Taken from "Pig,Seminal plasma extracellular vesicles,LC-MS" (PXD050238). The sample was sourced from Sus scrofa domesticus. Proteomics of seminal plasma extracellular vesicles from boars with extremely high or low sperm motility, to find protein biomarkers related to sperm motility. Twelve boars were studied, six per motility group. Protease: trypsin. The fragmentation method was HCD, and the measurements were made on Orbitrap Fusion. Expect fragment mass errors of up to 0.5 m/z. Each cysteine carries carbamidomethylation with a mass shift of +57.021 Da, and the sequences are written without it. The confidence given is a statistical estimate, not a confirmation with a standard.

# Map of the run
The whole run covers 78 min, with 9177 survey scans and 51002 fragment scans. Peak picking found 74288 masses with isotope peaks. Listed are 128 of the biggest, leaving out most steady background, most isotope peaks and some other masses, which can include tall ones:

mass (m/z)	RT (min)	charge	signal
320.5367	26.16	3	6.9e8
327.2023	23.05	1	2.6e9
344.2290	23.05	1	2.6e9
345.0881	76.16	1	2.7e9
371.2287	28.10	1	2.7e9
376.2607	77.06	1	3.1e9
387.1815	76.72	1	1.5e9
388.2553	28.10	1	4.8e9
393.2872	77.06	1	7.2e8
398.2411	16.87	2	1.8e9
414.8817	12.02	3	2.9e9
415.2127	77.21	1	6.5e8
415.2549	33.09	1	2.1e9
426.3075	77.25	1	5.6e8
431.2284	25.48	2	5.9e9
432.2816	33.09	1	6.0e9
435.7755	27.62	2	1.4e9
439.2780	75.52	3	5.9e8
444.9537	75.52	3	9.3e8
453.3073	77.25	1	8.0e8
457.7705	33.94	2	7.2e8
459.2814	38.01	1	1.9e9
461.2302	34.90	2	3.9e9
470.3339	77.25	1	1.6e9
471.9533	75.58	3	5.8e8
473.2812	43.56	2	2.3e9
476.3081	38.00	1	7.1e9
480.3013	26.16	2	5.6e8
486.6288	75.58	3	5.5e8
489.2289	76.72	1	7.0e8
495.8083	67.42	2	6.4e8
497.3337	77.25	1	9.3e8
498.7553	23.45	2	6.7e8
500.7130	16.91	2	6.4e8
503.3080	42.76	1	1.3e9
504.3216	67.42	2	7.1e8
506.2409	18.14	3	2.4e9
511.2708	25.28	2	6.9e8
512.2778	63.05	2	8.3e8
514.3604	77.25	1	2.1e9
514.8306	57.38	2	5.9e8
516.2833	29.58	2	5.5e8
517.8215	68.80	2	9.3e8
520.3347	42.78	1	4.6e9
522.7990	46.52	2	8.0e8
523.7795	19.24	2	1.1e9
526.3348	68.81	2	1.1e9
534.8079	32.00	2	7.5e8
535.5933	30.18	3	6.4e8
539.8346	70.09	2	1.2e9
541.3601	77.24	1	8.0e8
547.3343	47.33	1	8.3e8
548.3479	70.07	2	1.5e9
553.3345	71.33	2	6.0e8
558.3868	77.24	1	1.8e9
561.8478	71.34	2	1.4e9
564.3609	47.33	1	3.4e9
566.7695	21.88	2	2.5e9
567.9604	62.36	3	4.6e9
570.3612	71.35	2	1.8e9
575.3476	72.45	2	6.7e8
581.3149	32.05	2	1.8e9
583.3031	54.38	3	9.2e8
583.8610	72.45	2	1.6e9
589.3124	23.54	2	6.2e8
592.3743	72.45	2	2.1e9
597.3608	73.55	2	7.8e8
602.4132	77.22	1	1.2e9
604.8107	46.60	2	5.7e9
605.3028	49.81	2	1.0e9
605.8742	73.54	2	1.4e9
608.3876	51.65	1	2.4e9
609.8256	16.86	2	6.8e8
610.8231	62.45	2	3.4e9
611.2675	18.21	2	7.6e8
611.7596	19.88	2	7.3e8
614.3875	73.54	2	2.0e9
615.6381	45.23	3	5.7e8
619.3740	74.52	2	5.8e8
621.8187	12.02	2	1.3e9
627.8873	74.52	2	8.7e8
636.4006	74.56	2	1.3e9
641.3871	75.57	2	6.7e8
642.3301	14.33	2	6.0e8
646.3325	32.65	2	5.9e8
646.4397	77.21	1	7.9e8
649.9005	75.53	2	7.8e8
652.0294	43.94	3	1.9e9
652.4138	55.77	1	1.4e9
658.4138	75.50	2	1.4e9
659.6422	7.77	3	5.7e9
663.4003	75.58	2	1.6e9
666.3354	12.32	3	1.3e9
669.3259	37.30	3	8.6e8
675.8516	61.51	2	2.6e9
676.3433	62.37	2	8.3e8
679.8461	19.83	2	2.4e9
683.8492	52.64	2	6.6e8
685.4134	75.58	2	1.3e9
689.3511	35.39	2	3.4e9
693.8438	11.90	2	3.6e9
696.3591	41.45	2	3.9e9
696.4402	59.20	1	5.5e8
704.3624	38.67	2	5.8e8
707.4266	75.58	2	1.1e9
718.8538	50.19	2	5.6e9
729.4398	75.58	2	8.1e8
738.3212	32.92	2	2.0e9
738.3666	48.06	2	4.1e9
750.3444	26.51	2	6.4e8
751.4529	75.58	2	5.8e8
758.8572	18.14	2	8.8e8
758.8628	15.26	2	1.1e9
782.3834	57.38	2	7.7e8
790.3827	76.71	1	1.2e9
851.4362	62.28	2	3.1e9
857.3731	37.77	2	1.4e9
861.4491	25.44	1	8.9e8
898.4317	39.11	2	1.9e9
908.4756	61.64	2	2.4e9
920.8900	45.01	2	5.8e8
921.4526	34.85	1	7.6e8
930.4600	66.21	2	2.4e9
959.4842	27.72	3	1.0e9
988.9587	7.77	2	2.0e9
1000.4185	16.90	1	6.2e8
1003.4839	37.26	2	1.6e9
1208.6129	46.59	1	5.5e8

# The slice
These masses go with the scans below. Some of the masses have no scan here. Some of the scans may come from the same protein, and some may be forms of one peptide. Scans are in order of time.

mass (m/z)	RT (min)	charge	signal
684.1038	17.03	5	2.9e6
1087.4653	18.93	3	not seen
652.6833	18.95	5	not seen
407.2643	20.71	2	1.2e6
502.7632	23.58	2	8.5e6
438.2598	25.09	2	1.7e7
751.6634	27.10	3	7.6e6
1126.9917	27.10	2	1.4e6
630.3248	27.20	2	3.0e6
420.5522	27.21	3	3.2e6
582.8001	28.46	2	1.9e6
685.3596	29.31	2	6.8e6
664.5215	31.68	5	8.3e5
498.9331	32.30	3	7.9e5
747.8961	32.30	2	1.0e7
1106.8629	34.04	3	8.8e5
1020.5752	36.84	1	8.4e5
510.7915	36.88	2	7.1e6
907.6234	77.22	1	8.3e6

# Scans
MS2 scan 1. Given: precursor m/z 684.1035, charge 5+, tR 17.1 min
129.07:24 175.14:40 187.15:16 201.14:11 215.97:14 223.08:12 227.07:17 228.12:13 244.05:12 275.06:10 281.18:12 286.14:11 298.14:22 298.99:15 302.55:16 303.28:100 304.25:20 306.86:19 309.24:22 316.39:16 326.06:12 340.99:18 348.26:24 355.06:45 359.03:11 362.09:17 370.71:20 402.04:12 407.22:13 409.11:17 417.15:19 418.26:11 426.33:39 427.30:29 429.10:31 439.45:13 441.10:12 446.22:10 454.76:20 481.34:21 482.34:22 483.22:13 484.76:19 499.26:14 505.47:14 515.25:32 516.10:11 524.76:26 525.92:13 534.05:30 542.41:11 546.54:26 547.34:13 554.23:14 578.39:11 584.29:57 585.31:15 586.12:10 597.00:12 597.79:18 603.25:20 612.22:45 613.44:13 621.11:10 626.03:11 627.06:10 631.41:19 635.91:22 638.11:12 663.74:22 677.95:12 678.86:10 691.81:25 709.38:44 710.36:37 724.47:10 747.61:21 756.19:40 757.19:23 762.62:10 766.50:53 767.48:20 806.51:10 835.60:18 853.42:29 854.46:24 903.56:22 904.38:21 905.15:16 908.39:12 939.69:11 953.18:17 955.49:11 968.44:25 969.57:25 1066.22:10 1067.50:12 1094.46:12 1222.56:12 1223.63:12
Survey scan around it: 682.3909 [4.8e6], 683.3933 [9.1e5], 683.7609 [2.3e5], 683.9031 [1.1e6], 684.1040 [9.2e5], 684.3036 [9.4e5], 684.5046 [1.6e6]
Peak labels:
* 175.14 = y1 +R
* 303.28 = y2 +K
* 418.26 = y3 +D
* 515.25 = y4 +P
* 709.38 = y6 +PP
* 355.06 = y6^2
* 766.50 = y7 +G
* 853.42 = y8 +S
* 968.44 = y9 +D
* 1067.50 = y10 +V
* 691.81 = y15^2
* 756.19 = y16^2 +E
* 362.09 = b5^2
* 426.33 = b6^2 +Q
* 908.39 = b7 +G
* 454.76 = b7^2
* 1222.56 = b9 +WK
* 286.14 = y2-NH3
* 417.15 = b3-H2O
* 298.14 = b2 or b4^2
* 612.22 = y5 or b9^2
* 516.10 = y4 iso1
* 767.48 = y7 iso1
* 1223.63 = b9 iso1
First choice: HCHCQQGWKPPNCDVEGGGGSVDSGPPPDKR isolated at M+1, 99%

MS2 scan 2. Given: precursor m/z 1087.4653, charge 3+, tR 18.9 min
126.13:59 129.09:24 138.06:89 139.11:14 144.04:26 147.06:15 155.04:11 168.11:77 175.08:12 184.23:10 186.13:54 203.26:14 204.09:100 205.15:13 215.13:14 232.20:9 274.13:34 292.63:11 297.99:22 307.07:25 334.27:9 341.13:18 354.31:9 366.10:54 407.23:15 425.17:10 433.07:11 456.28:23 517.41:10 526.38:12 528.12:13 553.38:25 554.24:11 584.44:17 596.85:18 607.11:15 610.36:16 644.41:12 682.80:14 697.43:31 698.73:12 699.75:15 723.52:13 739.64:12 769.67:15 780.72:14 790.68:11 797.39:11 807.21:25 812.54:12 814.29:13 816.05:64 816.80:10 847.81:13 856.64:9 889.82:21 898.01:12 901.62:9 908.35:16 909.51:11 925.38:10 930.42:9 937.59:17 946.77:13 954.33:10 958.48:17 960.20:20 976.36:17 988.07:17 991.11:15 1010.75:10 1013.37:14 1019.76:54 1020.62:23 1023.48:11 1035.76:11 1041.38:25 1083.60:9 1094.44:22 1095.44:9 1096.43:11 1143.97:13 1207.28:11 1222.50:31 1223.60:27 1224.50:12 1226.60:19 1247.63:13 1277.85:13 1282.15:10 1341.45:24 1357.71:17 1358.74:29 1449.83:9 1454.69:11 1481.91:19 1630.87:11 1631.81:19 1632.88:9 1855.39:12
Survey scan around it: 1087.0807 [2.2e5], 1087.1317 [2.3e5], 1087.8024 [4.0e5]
Peak labels:
* 147.06 = y1 +K
* 456.28 = y4 +PPD
* 553.38 = y5 +P
* 610.36 = y6 +G
* 697.43 = y7 +S
* 812.54 = y8 +D
* 1226.60 = y14
* 1454.69 = y16 +VE
* 1019.76 = y21^2
* 1083.60 = y22^2 +K
* 1481.91 = y28^2
* 908.35 = b7
* 1094.44 = b8 +W
* 1222.50 = b9 +K
* 1282.15 = b23^2
* 129.09 = y1-H2O
* 407.23 = a3
* 297.99 = b2 or b4^2
* 554.24 = y5 iso1
* 909.51 = b7 iso1
* 1095.44 = b8 iso1
* 1223.60 = b9 iso1
First choice: HCHCQQGWKPPNCDVEGGGGSVDSGPPPDK isolated at M+1, 90%

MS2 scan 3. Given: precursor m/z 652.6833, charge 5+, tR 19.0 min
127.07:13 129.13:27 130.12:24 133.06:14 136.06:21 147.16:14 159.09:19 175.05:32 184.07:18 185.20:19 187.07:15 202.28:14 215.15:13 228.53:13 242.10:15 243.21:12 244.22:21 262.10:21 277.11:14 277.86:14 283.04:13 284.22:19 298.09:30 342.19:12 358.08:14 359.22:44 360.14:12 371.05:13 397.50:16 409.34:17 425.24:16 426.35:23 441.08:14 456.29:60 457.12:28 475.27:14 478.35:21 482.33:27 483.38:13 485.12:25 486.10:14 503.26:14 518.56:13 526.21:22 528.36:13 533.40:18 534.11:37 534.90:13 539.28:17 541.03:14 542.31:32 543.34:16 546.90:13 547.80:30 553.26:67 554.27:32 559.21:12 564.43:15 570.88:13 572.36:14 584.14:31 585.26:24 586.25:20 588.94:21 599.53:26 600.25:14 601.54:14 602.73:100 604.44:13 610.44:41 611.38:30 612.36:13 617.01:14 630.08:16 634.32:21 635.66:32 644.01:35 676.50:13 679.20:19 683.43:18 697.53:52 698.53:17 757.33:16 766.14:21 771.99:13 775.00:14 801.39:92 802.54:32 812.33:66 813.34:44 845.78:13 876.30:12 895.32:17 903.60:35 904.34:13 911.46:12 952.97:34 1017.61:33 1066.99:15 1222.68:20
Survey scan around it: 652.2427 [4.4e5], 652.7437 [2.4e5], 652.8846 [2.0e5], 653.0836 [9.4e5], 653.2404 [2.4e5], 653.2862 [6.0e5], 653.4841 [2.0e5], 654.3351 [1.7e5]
Peak labels:
* 147.16 = y1 +K
* 262.10 = y2 +D
* 359.22 = y3 +P
* 456.29 = y4 +P
* 553.26 = y5 +P
* 610.44 = y6 +G
* 697.53 = y7 +S
* 812.33 = y8 +D
* 911.46 = y9 +V
* 298.09 = b2 +HC
* 426.35 = b6^2
* 1222.68 = b9 +GWK
* 766.14 = b12^2 +PPN
* 903.60 = b14^2 +CD
* 952.97 = b15^2 +V
* 635.66 = b15^3
* 1017.61 = b16^2 +E
* 129.13 = y1-H2O
* 342.19 = y3-NH3
* 159.09 = Imm-W
* 360.14 = y3 iso1
* 554.27 = y5 iso1
* 698.53 = y7 iso1
* 813.34 = y8 iso1
First choice: HCHCQQGWKPPNCDVEGGGGSVDSGPPPDK, 99%

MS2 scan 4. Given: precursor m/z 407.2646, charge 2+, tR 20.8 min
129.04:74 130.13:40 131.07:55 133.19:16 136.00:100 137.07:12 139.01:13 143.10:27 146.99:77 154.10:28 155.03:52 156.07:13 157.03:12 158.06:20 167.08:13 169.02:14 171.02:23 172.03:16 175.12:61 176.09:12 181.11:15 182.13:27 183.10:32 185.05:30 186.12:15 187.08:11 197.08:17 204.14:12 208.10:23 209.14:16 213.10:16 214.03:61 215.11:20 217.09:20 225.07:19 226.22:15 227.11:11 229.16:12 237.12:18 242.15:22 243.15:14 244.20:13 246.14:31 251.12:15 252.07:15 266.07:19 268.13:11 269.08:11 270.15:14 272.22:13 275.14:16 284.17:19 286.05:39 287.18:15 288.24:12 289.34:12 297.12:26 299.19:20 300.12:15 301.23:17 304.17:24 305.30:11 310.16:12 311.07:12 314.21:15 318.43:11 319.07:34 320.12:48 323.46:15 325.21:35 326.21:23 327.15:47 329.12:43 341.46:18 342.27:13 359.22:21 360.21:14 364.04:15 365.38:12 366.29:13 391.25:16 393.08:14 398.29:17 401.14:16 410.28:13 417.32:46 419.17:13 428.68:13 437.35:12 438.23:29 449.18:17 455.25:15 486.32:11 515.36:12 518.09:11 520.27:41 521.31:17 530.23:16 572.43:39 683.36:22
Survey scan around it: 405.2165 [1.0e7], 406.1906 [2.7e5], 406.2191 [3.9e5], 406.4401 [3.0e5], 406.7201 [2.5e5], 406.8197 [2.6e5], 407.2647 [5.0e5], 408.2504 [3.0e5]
Peak labels:
* 146.99 = y1 +K
* 246.14 = y2 +V
* 359.22 = y3 +L
* 515.36 = y5 +GV
* 572.43 = y6 +G
* 242.15 = b2 +LQ
* 299.19 = b3 +G
* 455.25 = b5 +GV
* 129.04 = y1-H2O
* 225.07 = b2-NH3
* 214.03 = a2
* 398.29 = p-H2O^2
First choice: LQGGVLVK, 95%

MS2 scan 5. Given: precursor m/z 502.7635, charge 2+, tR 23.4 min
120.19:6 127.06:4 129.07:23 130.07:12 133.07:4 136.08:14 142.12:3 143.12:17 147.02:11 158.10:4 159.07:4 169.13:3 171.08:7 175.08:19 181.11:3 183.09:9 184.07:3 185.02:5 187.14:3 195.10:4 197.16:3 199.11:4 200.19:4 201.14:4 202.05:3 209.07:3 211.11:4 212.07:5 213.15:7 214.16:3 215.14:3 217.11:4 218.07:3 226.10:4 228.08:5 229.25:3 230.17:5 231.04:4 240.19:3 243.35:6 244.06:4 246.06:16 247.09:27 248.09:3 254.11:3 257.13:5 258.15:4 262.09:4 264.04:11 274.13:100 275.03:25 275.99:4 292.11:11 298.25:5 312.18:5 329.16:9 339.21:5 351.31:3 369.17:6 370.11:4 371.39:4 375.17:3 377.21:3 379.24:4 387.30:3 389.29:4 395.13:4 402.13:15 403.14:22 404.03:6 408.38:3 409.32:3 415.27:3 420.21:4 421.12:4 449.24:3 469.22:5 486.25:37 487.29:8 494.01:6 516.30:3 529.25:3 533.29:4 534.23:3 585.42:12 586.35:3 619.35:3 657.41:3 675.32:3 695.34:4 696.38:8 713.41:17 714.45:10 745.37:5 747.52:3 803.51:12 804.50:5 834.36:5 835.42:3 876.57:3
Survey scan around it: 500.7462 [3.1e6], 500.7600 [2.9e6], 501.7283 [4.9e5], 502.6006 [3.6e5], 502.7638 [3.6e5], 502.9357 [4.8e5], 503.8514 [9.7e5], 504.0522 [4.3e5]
Peak labels:
* 175.08 = y1 +R
* 274.13 = y2 +V
* 389.29 = y3 +D
* 486.25 = y4 +P
* 585.42 = y5 +V
* 713.41 = y6 +Q
* 292.11 = b2 +QY
* 420.21 = b3 +Q
* 158.10 = y1-NH3
* 257.13 = y2-NH3
* 469.22 = y4-NH3
* 695.34 = y6-H2O
* 696.38 = y6-NH3
* 402.13 = b3-H2O
* 403.14 = b3-NH3
* 264.04 = a2
* 136.08 = Imm-Y
* 404.03 = b3-NH3 iso1
* 487.29 = y4 iso1
* 586.35 = y5 iso1
* 714.45 = y6 iso1
First choice: QYQVPDVR, 99%

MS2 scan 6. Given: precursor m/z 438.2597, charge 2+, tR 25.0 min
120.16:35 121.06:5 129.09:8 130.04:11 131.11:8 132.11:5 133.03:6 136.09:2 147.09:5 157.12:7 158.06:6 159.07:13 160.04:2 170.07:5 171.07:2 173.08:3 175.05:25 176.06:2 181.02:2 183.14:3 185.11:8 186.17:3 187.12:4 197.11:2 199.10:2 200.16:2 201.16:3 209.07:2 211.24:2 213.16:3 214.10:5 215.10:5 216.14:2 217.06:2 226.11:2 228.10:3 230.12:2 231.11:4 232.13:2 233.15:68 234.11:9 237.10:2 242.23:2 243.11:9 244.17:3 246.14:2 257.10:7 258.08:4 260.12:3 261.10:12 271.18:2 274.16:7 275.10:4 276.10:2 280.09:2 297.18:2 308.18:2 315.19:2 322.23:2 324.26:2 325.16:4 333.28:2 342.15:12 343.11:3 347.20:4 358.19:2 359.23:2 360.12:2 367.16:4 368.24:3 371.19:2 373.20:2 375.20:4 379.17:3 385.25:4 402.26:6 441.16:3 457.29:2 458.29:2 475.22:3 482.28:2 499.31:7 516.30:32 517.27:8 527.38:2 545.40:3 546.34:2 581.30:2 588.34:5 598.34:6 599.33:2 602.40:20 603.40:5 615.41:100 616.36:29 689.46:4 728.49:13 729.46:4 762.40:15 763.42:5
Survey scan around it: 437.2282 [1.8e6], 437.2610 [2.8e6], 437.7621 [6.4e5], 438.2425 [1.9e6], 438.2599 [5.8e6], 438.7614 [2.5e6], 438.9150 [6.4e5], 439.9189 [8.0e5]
Peak labels:
* 175.05 = y1 +R
* 274.16 = y2 +V
* 402.26 = y3 +Q
* 516.30 = y4 +N
* 615.41 = y5 +V
* 728.49 = y6 +I
* 261.10 = b2 +FI
* 602.40 = b5 +VNQ
* 157.12 = y1-H2O
* 385.25 = y3-NH3
* 499.31 = y4-NH3
* 598.34 = y5-NH3
* 243.11 = b2-H2O
* 342.15 = b3-H2O
* 233.15 = a2
* 517.27 = y4 iso1
* 599.33 = y5-NH3 iso1
* 603.40 = b5 iso1
* 616.36 = y5 iso1
* 729.46 = y6 iso1
First choice: FIVNQVR, 99%

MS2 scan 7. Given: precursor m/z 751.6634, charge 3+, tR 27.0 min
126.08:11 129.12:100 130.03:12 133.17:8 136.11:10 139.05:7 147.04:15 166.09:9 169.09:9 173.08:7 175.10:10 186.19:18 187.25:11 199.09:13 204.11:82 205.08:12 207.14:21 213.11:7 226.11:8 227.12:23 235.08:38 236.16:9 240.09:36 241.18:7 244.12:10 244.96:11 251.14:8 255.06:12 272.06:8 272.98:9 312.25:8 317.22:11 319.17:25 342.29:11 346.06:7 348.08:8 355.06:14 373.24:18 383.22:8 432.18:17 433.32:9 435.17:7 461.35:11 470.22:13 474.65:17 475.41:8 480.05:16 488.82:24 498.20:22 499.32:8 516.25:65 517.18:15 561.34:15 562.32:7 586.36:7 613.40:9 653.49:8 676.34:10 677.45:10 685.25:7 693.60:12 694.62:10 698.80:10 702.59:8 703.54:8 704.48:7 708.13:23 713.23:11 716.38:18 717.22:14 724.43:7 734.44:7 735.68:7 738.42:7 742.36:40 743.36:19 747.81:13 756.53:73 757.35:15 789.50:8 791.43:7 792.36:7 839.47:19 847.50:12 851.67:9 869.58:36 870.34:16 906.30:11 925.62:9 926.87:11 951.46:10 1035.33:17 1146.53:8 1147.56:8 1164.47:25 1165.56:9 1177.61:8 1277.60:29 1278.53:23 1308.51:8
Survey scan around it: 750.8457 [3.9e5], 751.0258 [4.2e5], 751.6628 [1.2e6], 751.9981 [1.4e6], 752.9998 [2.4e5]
Peak labels:
* 147.04 = y1 +K
* 204.11 = y2 +G
* 319.17 = y3 +D
* 432.18 = y4 +L
* 561.34 = y5 +E
* 676.34 = y6 +D
* 791.43 = y7 +D
* 906.30 = y8 +D
* 1035.33 = y9 +E
* 1164.47 = y10 +E
* 1277.60 = y11 +L
* 708.13 = y12^2 +H
* 756.53 = y13^2 +P
* 869.58 = y15^2 +PE
* 926.87 = y16^2 +D
* 516.25 = b4
* 613.40 = b5 +P
* 742.36 = b6 +E
* 839.47 = b7 +P
* 488.82 = b8^2 +H
* 789.50 = b13^2
* 129.12 = y1-H2O
* 383.22 = b3-H2O
* 498.20 = b4-H2O
* 724.43 = b6-H2O
* 373.24 = a3
* 499.32 = b4-H2O iso1
* 517.18 = b4 iso1
* 562.32 = y5 iso1
* 743.36 = b6 iso1
* 1165.56 = y10 iso1
* 1278.53 = y11 iso1
First choice: (ac)-TEKDPEPHLEEDDDELDGK, 99%

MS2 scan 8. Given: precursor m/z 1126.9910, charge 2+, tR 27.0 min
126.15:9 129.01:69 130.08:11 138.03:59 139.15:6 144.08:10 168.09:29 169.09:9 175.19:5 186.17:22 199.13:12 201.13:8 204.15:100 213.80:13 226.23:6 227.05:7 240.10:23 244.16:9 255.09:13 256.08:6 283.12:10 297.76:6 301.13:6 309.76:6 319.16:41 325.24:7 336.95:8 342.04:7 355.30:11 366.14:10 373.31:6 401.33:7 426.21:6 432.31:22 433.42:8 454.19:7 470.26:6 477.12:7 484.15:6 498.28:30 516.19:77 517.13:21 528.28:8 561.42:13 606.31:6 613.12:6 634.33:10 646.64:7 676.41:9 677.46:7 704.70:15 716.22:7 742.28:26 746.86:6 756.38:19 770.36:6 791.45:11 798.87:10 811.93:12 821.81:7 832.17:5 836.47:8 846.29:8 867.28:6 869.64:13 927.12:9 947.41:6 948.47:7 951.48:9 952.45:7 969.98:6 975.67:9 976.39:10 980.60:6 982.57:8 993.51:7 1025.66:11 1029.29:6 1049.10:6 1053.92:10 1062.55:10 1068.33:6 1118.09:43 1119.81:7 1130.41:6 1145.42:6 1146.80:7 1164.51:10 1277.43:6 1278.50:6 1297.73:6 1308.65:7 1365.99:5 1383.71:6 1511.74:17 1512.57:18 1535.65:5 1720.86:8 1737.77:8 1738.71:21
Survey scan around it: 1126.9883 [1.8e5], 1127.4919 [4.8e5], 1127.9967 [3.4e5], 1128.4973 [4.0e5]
Same neutral mass as scan 7, in a different charge state and at about the same time. The peaks in common include scan 7's y5, y6, y7, y10, y11, y13^2, y15^2 and y16^2.
Peak labels:
* 204.15 = y2 +GK
* 319.16 = y3 +D
* 432.31 = y4 +L
* 561.42 = y5 +E
* 676.41 = y6 +D
* 791.45 = y7 +D
* 1164.51 = y10 +EED
* 1277.43 = y11 +L
* 1511.74 = y13 +PH
* 756.38 = y13^2
* 1737.77 = y15 +PE
* 869.64 = y15^2
* 927.12 = y16^2 +D
* 144.08 = b1 +(ac)-T
* 401.33 = b3 +EK
* 516.19 = b4 +D
* 613.12 = b5 +P
* 742.28 = b6 +E
* 976.39 = b8 +PH
* 1025.66 = b17^2
* 1053.92 = b18^2 +G
* 129.01 = y1-H2O
* 186.17 = y2-H2O
* 301.13 = y3-H2O
* 811.93 = y14-H2O^2
* 1720.86 = y15-NH3
* 255.09 = b2-H2O
* 498.28 = b4-H2O
* 373.31 = a3
* 948.47 = a8
* 1118.09 = p-H2O^2
* 433.42 = y4 iso1
* 517.13 = b4 iso1
* 1278.50 = y11 iso1
* 1512.57 = y13 iso1
First choice: (ac)-TEKDPEPHLEEDDDELDGK, 99%

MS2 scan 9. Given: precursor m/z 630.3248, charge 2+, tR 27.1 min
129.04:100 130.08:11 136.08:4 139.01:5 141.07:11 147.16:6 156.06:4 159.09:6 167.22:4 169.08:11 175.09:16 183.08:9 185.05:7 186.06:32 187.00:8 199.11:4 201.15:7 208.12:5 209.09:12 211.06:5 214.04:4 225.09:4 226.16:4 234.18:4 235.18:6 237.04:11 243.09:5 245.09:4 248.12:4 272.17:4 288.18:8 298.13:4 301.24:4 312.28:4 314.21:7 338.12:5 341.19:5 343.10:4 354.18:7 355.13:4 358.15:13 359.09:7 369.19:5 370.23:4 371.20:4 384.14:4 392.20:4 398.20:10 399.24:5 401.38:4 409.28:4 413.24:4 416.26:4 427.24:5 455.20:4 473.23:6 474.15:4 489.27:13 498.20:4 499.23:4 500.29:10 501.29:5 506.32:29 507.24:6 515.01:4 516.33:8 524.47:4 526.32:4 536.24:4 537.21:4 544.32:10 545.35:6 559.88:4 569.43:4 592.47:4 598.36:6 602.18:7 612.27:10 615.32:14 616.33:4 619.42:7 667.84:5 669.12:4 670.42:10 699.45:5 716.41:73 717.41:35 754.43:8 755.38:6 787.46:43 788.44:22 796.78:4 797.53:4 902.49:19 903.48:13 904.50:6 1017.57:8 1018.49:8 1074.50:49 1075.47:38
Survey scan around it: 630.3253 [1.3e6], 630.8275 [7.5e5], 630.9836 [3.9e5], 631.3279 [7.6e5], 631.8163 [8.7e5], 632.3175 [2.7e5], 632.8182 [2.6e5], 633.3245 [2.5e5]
Peak labels:
* 175.09 = y1 +R
* 409.28 = y3 +SF
* 506.32 = y4 +P
* 619.42 = y5 +L
* 716.41 = y6 +P
* 787.46 = y7 +A
* 902.49 = y8 +D
* 1017.57 = y9 +D
* 1074.50 = y10 +G
* 186.06 = b2 +GK
* 243.09 = b3 +G
* 358.15 = b4 +D
* 473.23 = b5 +D
* 544.32 = b6 +A
* 754.43 = b8 +PL
* 392.20 = y3-NH3
* 489.27 = y4-NH3
* 500.29 = y9-H2O^2
* 169.08 = b2-NH3
* 225.09 = b3-H2O
* 341.19 = b4-NH3
* 455.20 = b5-H2O
* 526.32 = b6-H2O
* 507.24 = y4 iso1
* 717.41 = y6 iso1
* 788.44 = y7 iso1
* 903.48 = y8 iso1
* 1075.47 = y10 iso1
First choice: GKGDDAPLPSFR, 99%

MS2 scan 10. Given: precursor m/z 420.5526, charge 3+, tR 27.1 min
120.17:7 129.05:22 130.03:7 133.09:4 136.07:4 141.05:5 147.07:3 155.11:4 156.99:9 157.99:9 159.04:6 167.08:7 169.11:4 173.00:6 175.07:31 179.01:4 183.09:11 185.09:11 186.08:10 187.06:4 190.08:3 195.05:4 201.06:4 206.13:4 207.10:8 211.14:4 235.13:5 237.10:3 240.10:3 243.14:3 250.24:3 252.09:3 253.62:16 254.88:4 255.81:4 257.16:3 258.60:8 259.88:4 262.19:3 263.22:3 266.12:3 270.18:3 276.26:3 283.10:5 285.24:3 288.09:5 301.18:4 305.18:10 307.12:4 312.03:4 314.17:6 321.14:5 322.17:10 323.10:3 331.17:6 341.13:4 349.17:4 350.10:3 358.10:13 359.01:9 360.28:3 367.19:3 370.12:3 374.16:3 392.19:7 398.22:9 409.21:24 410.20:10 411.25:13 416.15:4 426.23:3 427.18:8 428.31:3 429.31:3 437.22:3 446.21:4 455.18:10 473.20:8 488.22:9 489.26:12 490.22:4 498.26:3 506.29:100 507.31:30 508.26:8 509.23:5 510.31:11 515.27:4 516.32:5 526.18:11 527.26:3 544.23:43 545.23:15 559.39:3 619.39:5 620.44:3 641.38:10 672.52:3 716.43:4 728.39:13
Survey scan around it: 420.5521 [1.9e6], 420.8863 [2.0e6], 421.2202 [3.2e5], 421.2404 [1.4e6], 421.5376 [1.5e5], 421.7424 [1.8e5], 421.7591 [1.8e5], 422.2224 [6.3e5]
Same neutral mass as scan 9, at another charge and at about the same time. Recurring here: that scan's b4, b5, b6, y1, y3, y4, y5 and y6.
Peak labels:
* 175.07 = y1 +R
* 322.17 = y2 +F
* 409.21 = y3 +S
* 506.29 = y4 +P
* 253.62 = y4^2
* 619.39 = y5 +L
* 716.43 = y6 +P
* 243.14 = b3 +GKG
* 358.10 = b4 +D
* 473.20 = b5 +D
* 544.23 = b6 +A
* 641.38 = b7 +P
* 305.18 = y2-NH3
* 488.22 = y4-H2O
* 489.26 = y4-NH3
* 455.18 = b5-H2O
* 526.18 = b6-H2O
* 120.17 = Imm-F
* 410.20 = y3 iso1
* 490.22 = y4-NH3 iso1
* 507.31 = y4 iso1
* 527.26 = b6-H2O iso1
* 545.23 = b6 iso1
First choice: GKGDDAPLPSFR, 99%

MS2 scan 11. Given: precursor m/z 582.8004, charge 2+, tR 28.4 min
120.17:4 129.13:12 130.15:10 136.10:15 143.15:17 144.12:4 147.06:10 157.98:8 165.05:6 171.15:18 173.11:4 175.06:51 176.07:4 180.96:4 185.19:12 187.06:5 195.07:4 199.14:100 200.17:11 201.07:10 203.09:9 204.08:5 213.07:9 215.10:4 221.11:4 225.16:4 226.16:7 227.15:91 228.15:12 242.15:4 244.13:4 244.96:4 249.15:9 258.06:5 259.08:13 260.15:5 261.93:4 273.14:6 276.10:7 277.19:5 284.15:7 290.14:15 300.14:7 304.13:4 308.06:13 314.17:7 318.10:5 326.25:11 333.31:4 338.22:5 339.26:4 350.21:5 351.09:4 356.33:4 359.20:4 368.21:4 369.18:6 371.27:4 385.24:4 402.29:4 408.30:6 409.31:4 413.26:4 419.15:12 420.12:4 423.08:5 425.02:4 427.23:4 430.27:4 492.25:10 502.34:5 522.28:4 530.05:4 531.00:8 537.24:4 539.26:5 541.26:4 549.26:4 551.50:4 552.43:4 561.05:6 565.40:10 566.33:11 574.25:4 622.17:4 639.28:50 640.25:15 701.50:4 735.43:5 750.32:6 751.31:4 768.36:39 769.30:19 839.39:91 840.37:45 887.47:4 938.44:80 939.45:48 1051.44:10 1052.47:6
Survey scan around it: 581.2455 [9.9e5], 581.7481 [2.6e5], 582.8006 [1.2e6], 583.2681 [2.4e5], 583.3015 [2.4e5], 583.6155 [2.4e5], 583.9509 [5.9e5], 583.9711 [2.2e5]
Peak labels:
* 175.06 = y1 +R
* 290.14 = y2 +D
* 419.15 = y3 +E
* 639.28 = y5 +GY
* 768.36 = y6 +E
* 839.39 = y7 +A
* 938.44 = y8 +V
* 1051.44 = y9 +L
* 227.15 = b2 +LL
* 326.25 = b3 +V
* 273.14 = y2-NH3
* 750.32 = y6-H2O
* 565.40 = b6-H2O
* 199.14 = a2
* 136.10 = Imm-Y
* 420.12 = y3 iso1
* 640.25 = y5 iso1
* 769.30 = y6 iso1
* 840.37 = y7 iso1
* 939.45 = y8 iso1
* 1052.47 = y9 iso1
First choice: LLVAEGYEDR, 99%

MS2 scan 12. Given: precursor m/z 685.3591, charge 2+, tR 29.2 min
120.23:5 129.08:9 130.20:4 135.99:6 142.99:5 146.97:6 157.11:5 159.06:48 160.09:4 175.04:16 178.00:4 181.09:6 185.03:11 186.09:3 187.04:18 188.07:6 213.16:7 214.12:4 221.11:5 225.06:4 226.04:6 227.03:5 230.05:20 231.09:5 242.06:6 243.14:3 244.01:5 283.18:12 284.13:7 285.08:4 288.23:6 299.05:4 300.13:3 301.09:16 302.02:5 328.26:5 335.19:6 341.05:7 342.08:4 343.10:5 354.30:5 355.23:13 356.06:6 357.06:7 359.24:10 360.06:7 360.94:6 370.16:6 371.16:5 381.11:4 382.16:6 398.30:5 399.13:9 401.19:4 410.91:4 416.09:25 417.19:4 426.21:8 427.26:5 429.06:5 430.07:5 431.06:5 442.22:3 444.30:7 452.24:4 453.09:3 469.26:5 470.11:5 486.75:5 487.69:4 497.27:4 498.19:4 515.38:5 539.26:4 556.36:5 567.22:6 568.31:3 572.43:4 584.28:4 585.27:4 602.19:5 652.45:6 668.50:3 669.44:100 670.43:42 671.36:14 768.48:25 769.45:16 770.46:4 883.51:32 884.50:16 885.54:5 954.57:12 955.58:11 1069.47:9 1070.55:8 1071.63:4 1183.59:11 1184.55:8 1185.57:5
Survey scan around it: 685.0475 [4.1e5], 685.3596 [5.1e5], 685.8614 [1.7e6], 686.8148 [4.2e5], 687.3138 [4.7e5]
Peak labels:
* 175.04 = y1 +R
* 288.23 = y2 +I
* 444.30 = y4 +GV
* 572.43 = y5 +Q
* 669.44 = y6 +P
* 768.48 = y7 +V
* 883.51 = y8 +D
* 954.57 = y9 +A
* 1069.47 = y10 +D
* 1183.59 = y11 +N
* 187.04 = b2 +SV
* 301.09 = b3 +N
* 416.09 = b4 +D
* 602.19 = b6 +AD
* 157.11 = y1-H2O
* 370.16 = y3-NH3
* 426.21 = y4-H2O
* 283.18 = b3-H2O
* 399.13 = b4-NH3
* 584.28 = b6-H2O
* 585.27 = b6-NH3
* 159.06 = a2
* 417.19 = b4 iso1
* 670.43 = y6 iso1
* 769.45 = y7 iso1
* 884.50 = y8 iso1
* 1184.55 = y11 iso1
First choice: SVNDADVPQGVIR, 99%

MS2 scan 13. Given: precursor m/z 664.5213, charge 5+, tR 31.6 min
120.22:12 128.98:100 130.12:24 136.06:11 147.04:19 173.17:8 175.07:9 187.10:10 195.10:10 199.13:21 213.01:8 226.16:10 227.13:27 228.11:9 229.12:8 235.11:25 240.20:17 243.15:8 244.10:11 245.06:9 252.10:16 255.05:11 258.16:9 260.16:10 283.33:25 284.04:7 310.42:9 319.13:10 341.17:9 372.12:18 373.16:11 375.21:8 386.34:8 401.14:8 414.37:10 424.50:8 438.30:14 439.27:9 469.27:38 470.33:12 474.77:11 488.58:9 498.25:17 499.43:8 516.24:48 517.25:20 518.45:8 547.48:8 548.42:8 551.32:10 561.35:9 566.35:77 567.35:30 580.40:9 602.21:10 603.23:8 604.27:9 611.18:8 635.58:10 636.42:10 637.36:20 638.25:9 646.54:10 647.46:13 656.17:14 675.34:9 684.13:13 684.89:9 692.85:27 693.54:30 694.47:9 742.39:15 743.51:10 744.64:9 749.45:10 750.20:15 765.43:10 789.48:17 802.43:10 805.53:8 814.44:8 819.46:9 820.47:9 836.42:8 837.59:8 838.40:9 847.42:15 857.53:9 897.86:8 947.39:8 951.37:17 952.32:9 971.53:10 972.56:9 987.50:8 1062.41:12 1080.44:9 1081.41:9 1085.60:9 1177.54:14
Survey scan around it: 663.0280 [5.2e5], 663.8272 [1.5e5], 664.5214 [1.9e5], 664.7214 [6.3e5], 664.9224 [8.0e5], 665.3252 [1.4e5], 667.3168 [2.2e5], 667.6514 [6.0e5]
Compared with scan 7, this peptide measures about 1065.60 Da heavier. The peaks in common include that scan's b4, b6, b13^2 and y1.
Peak labels:
* 147.04 = y1 +K
* 469.27 = y4 +PPQ
* 566.35 = y5 +P
* 694.47 = y6 +K
* 857.53 = y7 +Y
* 971.53 = y8 +N
* 814.44 = y14^2
* 401.14 = b3 +(ac)-TEK
* 516.24 = b4 +D
* 742.39 = b6 +PE
* 789.48 = b13^2
* 258.16 = y2-NH3
* 548.42 = y5-H2O
* 255.05 = b2-H2O
* 498.25 = b4-H2O
* 372.12 = y3 or b6^2
* 136.06 = Imm-Y
* 470.33 = y4 iso1
* 517.25 = b4 iso1
* 567.35 = y5 iso1
First choice: (ac)-TEKDPEPHLEEDDDELDGKLNYKPPPQK, 98%

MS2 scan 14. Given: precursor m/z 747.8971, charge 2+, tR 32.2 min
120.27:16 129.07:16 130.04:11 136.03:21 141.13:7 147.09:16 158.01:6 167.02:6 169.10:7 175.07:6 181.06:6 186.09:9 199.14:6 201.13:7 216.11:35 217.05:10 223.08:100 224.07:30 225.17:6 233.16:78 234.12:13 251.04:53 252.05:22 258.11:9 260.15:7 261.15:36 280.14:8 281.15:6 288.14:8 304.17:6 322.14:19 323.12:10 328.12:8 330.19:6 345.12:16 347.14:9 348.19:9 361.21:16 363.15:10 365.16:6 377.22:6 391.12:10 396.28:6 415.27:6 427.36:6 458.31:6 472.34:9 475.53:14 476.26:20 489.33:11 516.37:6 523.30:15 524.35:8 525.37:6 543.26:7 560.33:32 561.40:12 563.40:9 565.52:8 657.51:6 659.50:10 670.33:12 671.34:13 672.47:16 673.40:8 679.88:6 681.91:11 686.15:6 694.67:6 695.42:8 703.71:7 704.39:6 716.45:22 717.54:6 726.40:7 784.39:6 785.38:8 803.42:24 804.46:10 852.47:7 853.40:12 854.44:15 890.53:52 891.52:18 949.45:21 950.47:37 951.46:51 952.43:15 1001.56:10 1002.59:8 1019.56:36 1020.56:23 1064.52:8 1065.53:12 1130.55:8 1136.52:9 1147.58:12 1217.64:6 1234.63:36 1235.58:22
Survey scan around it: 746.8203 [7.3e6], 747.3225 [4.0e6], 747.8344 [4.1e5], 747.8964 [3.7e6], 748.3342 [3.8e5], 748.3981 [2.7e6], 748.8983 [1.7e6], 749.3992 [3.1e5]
Peak labels:
* 147.09 = y1 +K
* 260.15 = y2 +L
* 361.21 = y3 +T
* 489.33 = y4 +Q
* 560.33 = y5 +A
* 659.50 = y6 +V
* 716.45 = y7 +G
* 803.42 = y8 +S
* 890.53 = y9 +S
* 1019.56 = y10 +E
* 1147.58 = y11 +Q
* 1234.63 = y12 +S
* 261.15 = b2 +FL
* 348.19 = b3 +S
* 476.26 = b4 +Q
* 129.07 = y1-H2O
* 543.26 = y5-NH3
* 1001.56 = y10-H2O
* 1130.55 = y11-NH3
* 330.19 = b3-H2O
* 458.31 = b4-H2O
* 233.16 = a2
* 561.40 = y5 iso1
* 717.54 = y7 iso1
* 804.46 = y8 iso1
* 891.52 = y9 iso1
* 1020.56 = y10 iso1
First choice: FLSQESSGVAQTLK, 99%

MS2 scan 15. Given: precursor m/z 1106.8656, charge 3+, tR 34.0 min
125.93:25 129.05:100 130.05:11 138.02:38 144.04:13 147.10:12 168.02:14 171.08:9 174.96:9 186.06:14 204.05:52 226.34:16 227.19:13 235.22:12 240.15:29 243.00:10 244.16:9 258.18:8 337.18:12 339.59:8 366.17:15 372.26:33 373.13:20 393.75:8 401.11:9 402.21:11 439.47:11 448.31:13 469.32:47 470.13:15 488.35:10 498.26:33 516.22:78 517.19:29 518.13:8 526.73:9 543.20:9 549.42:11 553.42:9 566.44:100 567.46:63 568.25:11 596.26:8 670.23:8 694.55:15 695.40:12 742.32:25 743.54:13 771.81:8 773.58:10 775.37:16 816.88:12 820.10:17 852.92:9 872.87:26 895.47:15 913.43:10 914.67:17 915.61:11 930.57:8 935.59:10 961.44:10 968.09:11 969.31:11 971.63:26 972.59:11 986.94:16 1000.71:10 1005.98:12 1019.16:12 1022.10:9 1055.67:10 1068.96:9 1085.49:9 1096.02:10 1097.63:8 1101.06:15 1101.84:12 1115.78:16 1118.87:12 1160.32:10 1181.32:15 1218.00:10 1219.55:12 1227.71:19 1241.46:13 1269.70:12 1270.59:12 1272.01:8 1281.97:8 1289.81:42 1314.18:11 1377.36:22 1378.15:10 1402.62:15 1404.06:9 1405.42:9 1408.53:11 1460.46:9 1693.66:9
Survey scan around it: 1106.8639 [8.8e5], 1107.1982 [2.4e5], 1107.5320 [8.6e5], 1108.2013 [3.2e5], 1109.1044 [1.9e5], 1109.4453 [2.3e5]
Same neutral mass as scan 13, in a different charge state, but 2 min later. Recurring here: scan 13's b4, b6, y1, y4, y5, y6 and y8.
Peak labels:
* 147.10 = y1 +K
* 138.02 = y2^2 +Q
* 372.26 = y3 +P
* 469.32 = y4 +P
* 235.22 = y4^2
* 566.44 = y5 +P
* 694.55 = y6 +K
* 971.63 = y8 +NY
* 1269.70 = y11 +GKL
* 1115.78 = y19^2
* 144.04 = b1 +(ac)-T
* 516.22 = b4 +EKD
* 742.32 = b6 +PE
* 968.09 = b16^2
* 1377.36 = b23^2
* 129.05 = y1-H2O
* 258.18 = y2-NH3
* 498.26 = b4-H2O
* 596.26 = b5-NH3
* 1101.06 = p-H2O^3
* 470.13 = y4 iso1
* 517.19 = b4 iso1
* 972.59 = y8 iso1
* 1270.59 = y11 iso1
First choice: (ac)-TEKDPEPHLEEDDDELDGKLNYKPPPQK, 99%

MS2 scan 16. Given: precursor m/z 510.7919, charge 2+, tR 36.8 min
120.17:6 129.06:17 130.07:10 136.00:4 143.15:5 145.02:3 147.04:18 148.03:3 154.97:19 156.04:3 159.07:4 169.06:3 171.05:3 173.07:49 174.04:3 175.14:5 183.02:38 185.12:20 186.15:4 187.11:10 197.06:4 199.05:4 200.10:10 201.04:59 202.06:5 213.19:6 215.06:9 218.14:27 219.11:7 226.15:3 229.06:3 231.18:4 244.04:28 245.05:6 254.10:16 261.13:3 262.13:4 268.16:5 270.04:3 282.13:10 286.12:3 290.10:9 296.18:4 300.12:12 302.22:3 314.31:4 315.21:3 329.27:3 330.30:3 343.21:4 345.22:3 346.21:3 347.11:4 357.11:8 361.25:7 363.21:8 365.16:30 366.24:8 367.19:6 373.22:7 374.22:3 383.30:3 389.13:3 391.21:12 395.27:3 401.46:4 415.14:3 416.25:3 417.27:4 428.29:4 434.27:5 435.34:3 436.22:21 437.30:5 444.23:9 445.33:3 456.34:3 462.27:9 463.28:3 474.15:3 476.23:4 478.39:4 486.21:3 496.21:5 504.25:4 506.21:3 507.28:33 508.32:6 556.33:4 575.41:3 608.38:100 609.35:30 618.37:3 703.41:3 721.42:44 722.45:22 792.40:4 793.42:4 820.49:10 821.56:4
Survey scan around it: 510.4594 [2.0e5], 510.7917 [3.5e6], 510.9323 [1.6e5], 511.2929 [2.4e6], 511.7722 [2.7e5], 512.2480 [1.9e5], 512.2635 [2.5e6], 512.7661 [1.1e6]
Peak labels:
* 147.04 = y1 +K
* 218.14 = y2 +A
* 365.16 = y3 +F
* 436.22 = y4 +A
* 507.28 = y5 +A
* 254.10 = y5^2
* 608.38 = y6 +T
* 721.42 = y7 +I
* 820.49 = y8 +V
* 201.04 = b2 +EA
* 300.12 = b3 +V
* 129.06 = y1-H2O
* 200.10 = y2-H2O
* 703.41 = y7-H2O
* 183.02 = b2-H2O
* 282.13 = b3-H2O
* 395.27 = b4-H2O
* 496.21 = b5-H2O
* 173.07 = a2
* 366.24 = y3 iso1
* 437.30 = y4 iso1
* 508.32 = y5 iso1
* 609.35 = y6 iso1
* 722.45 = y7 iso1
* 821.56 = y8 iso1
First choice: EAVITAAFAK, 99%

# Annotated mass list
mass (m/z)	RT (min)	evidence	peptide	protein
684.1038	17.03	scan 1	HCHCQQGWKPPNCDVEGGGGSVDSGPPPDKR isolated at M+1	Disintegrin and metalloproteinase domain-containing protein 20-like (A0A8D0UCH4)
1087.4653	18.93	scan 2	HCHCQQGWKPPNCDVEGGGGSVDSGPPPDK isolated at M+1	Disintegrin and metalloproteinase domain-containing protein 20-like (A0A8D0UCH4)
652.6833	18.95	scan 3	HCHCQQGWKPPNCDVEGGGGSVDSGPPPDK	Disintegrin and metalloproteinase domain-containing protein 20-like (A0A8D0UCH4)
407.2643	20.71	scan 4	LQGGVLVK	acid phosphatase (A0A8D1U4F3)
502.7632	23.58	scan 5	QYQVPDVR	ARHGAP18
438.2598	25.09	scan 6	FIVNQVR	ARHGAP18
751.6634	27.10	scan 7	(ac)-TEKDPEPHLEEDDDELDGK	Rho GDP-dissociation inhibitor 2 (A0A8D1SBT4)
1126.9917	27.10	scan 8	(ac)-TEKDPEPHLEEDDDELDGK	Rho GDP-dissociation inhibitor 2 (A0A8D1SBT4)
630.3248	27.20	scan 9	GKGDDAPLPSFR	ARHGAP18
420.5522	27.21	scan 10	GKGDDAPLPSFR	ARHGAP18
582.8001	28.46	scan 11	LLVAEGYEDR	N-acetyltaurine hydrolase (A0A4X1U9T2)
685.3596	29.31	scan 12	SVNDADVPQGVIR	ARHGAP18
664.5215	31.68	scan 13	(ac)-TEKDPEPHLEEDDDELDGKLNYKPPPQK	Rho GDP-dissociation inhibitor 2 (A0A8D1SBT4)
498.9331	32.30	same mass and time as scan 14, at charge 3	FLSQESSGVAQTLK	ARHGAP18
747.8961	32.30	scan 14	FLSQESSGVAQTLK	ARHGAP18
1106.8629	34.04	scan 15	(ac)-TEKDPEPHLEEDDDELDGKLNYKPPPQK	Rho GDP-dissociation inhibitor 2 (A0A8D1SBT4)
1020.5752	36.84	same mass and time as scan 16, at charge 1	EAVITAAFAK	CAPS
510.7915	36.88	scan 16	EAVITAAFAK	CAPS
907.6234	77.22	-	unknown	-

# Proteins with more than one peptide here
- Scans 1, 2 and 3: 2 peptides of Disintegrin and metalloproteinase domain-containing protein 20-like (LOC100525589, A0A8D0UCH4). These scans cover residues 660-690 of its 749 residues.
- Scans 5, 6, 9, 10, 12 and 14: 5 peptides of Rho GTPase-activating protein 18 (ARHGAP18, A0A0B8S0B9). These scans cover residues 162-169, 255-266, 529-535, 569-581 and 609-622 of its 665 residues.
- Scans 7, 8, 13 and 15: 2 peptides of Rho GDP-dissociation inhibitor 2 (A0A8D1SBT4). These scans cover residues 2-29 of its 200 residues.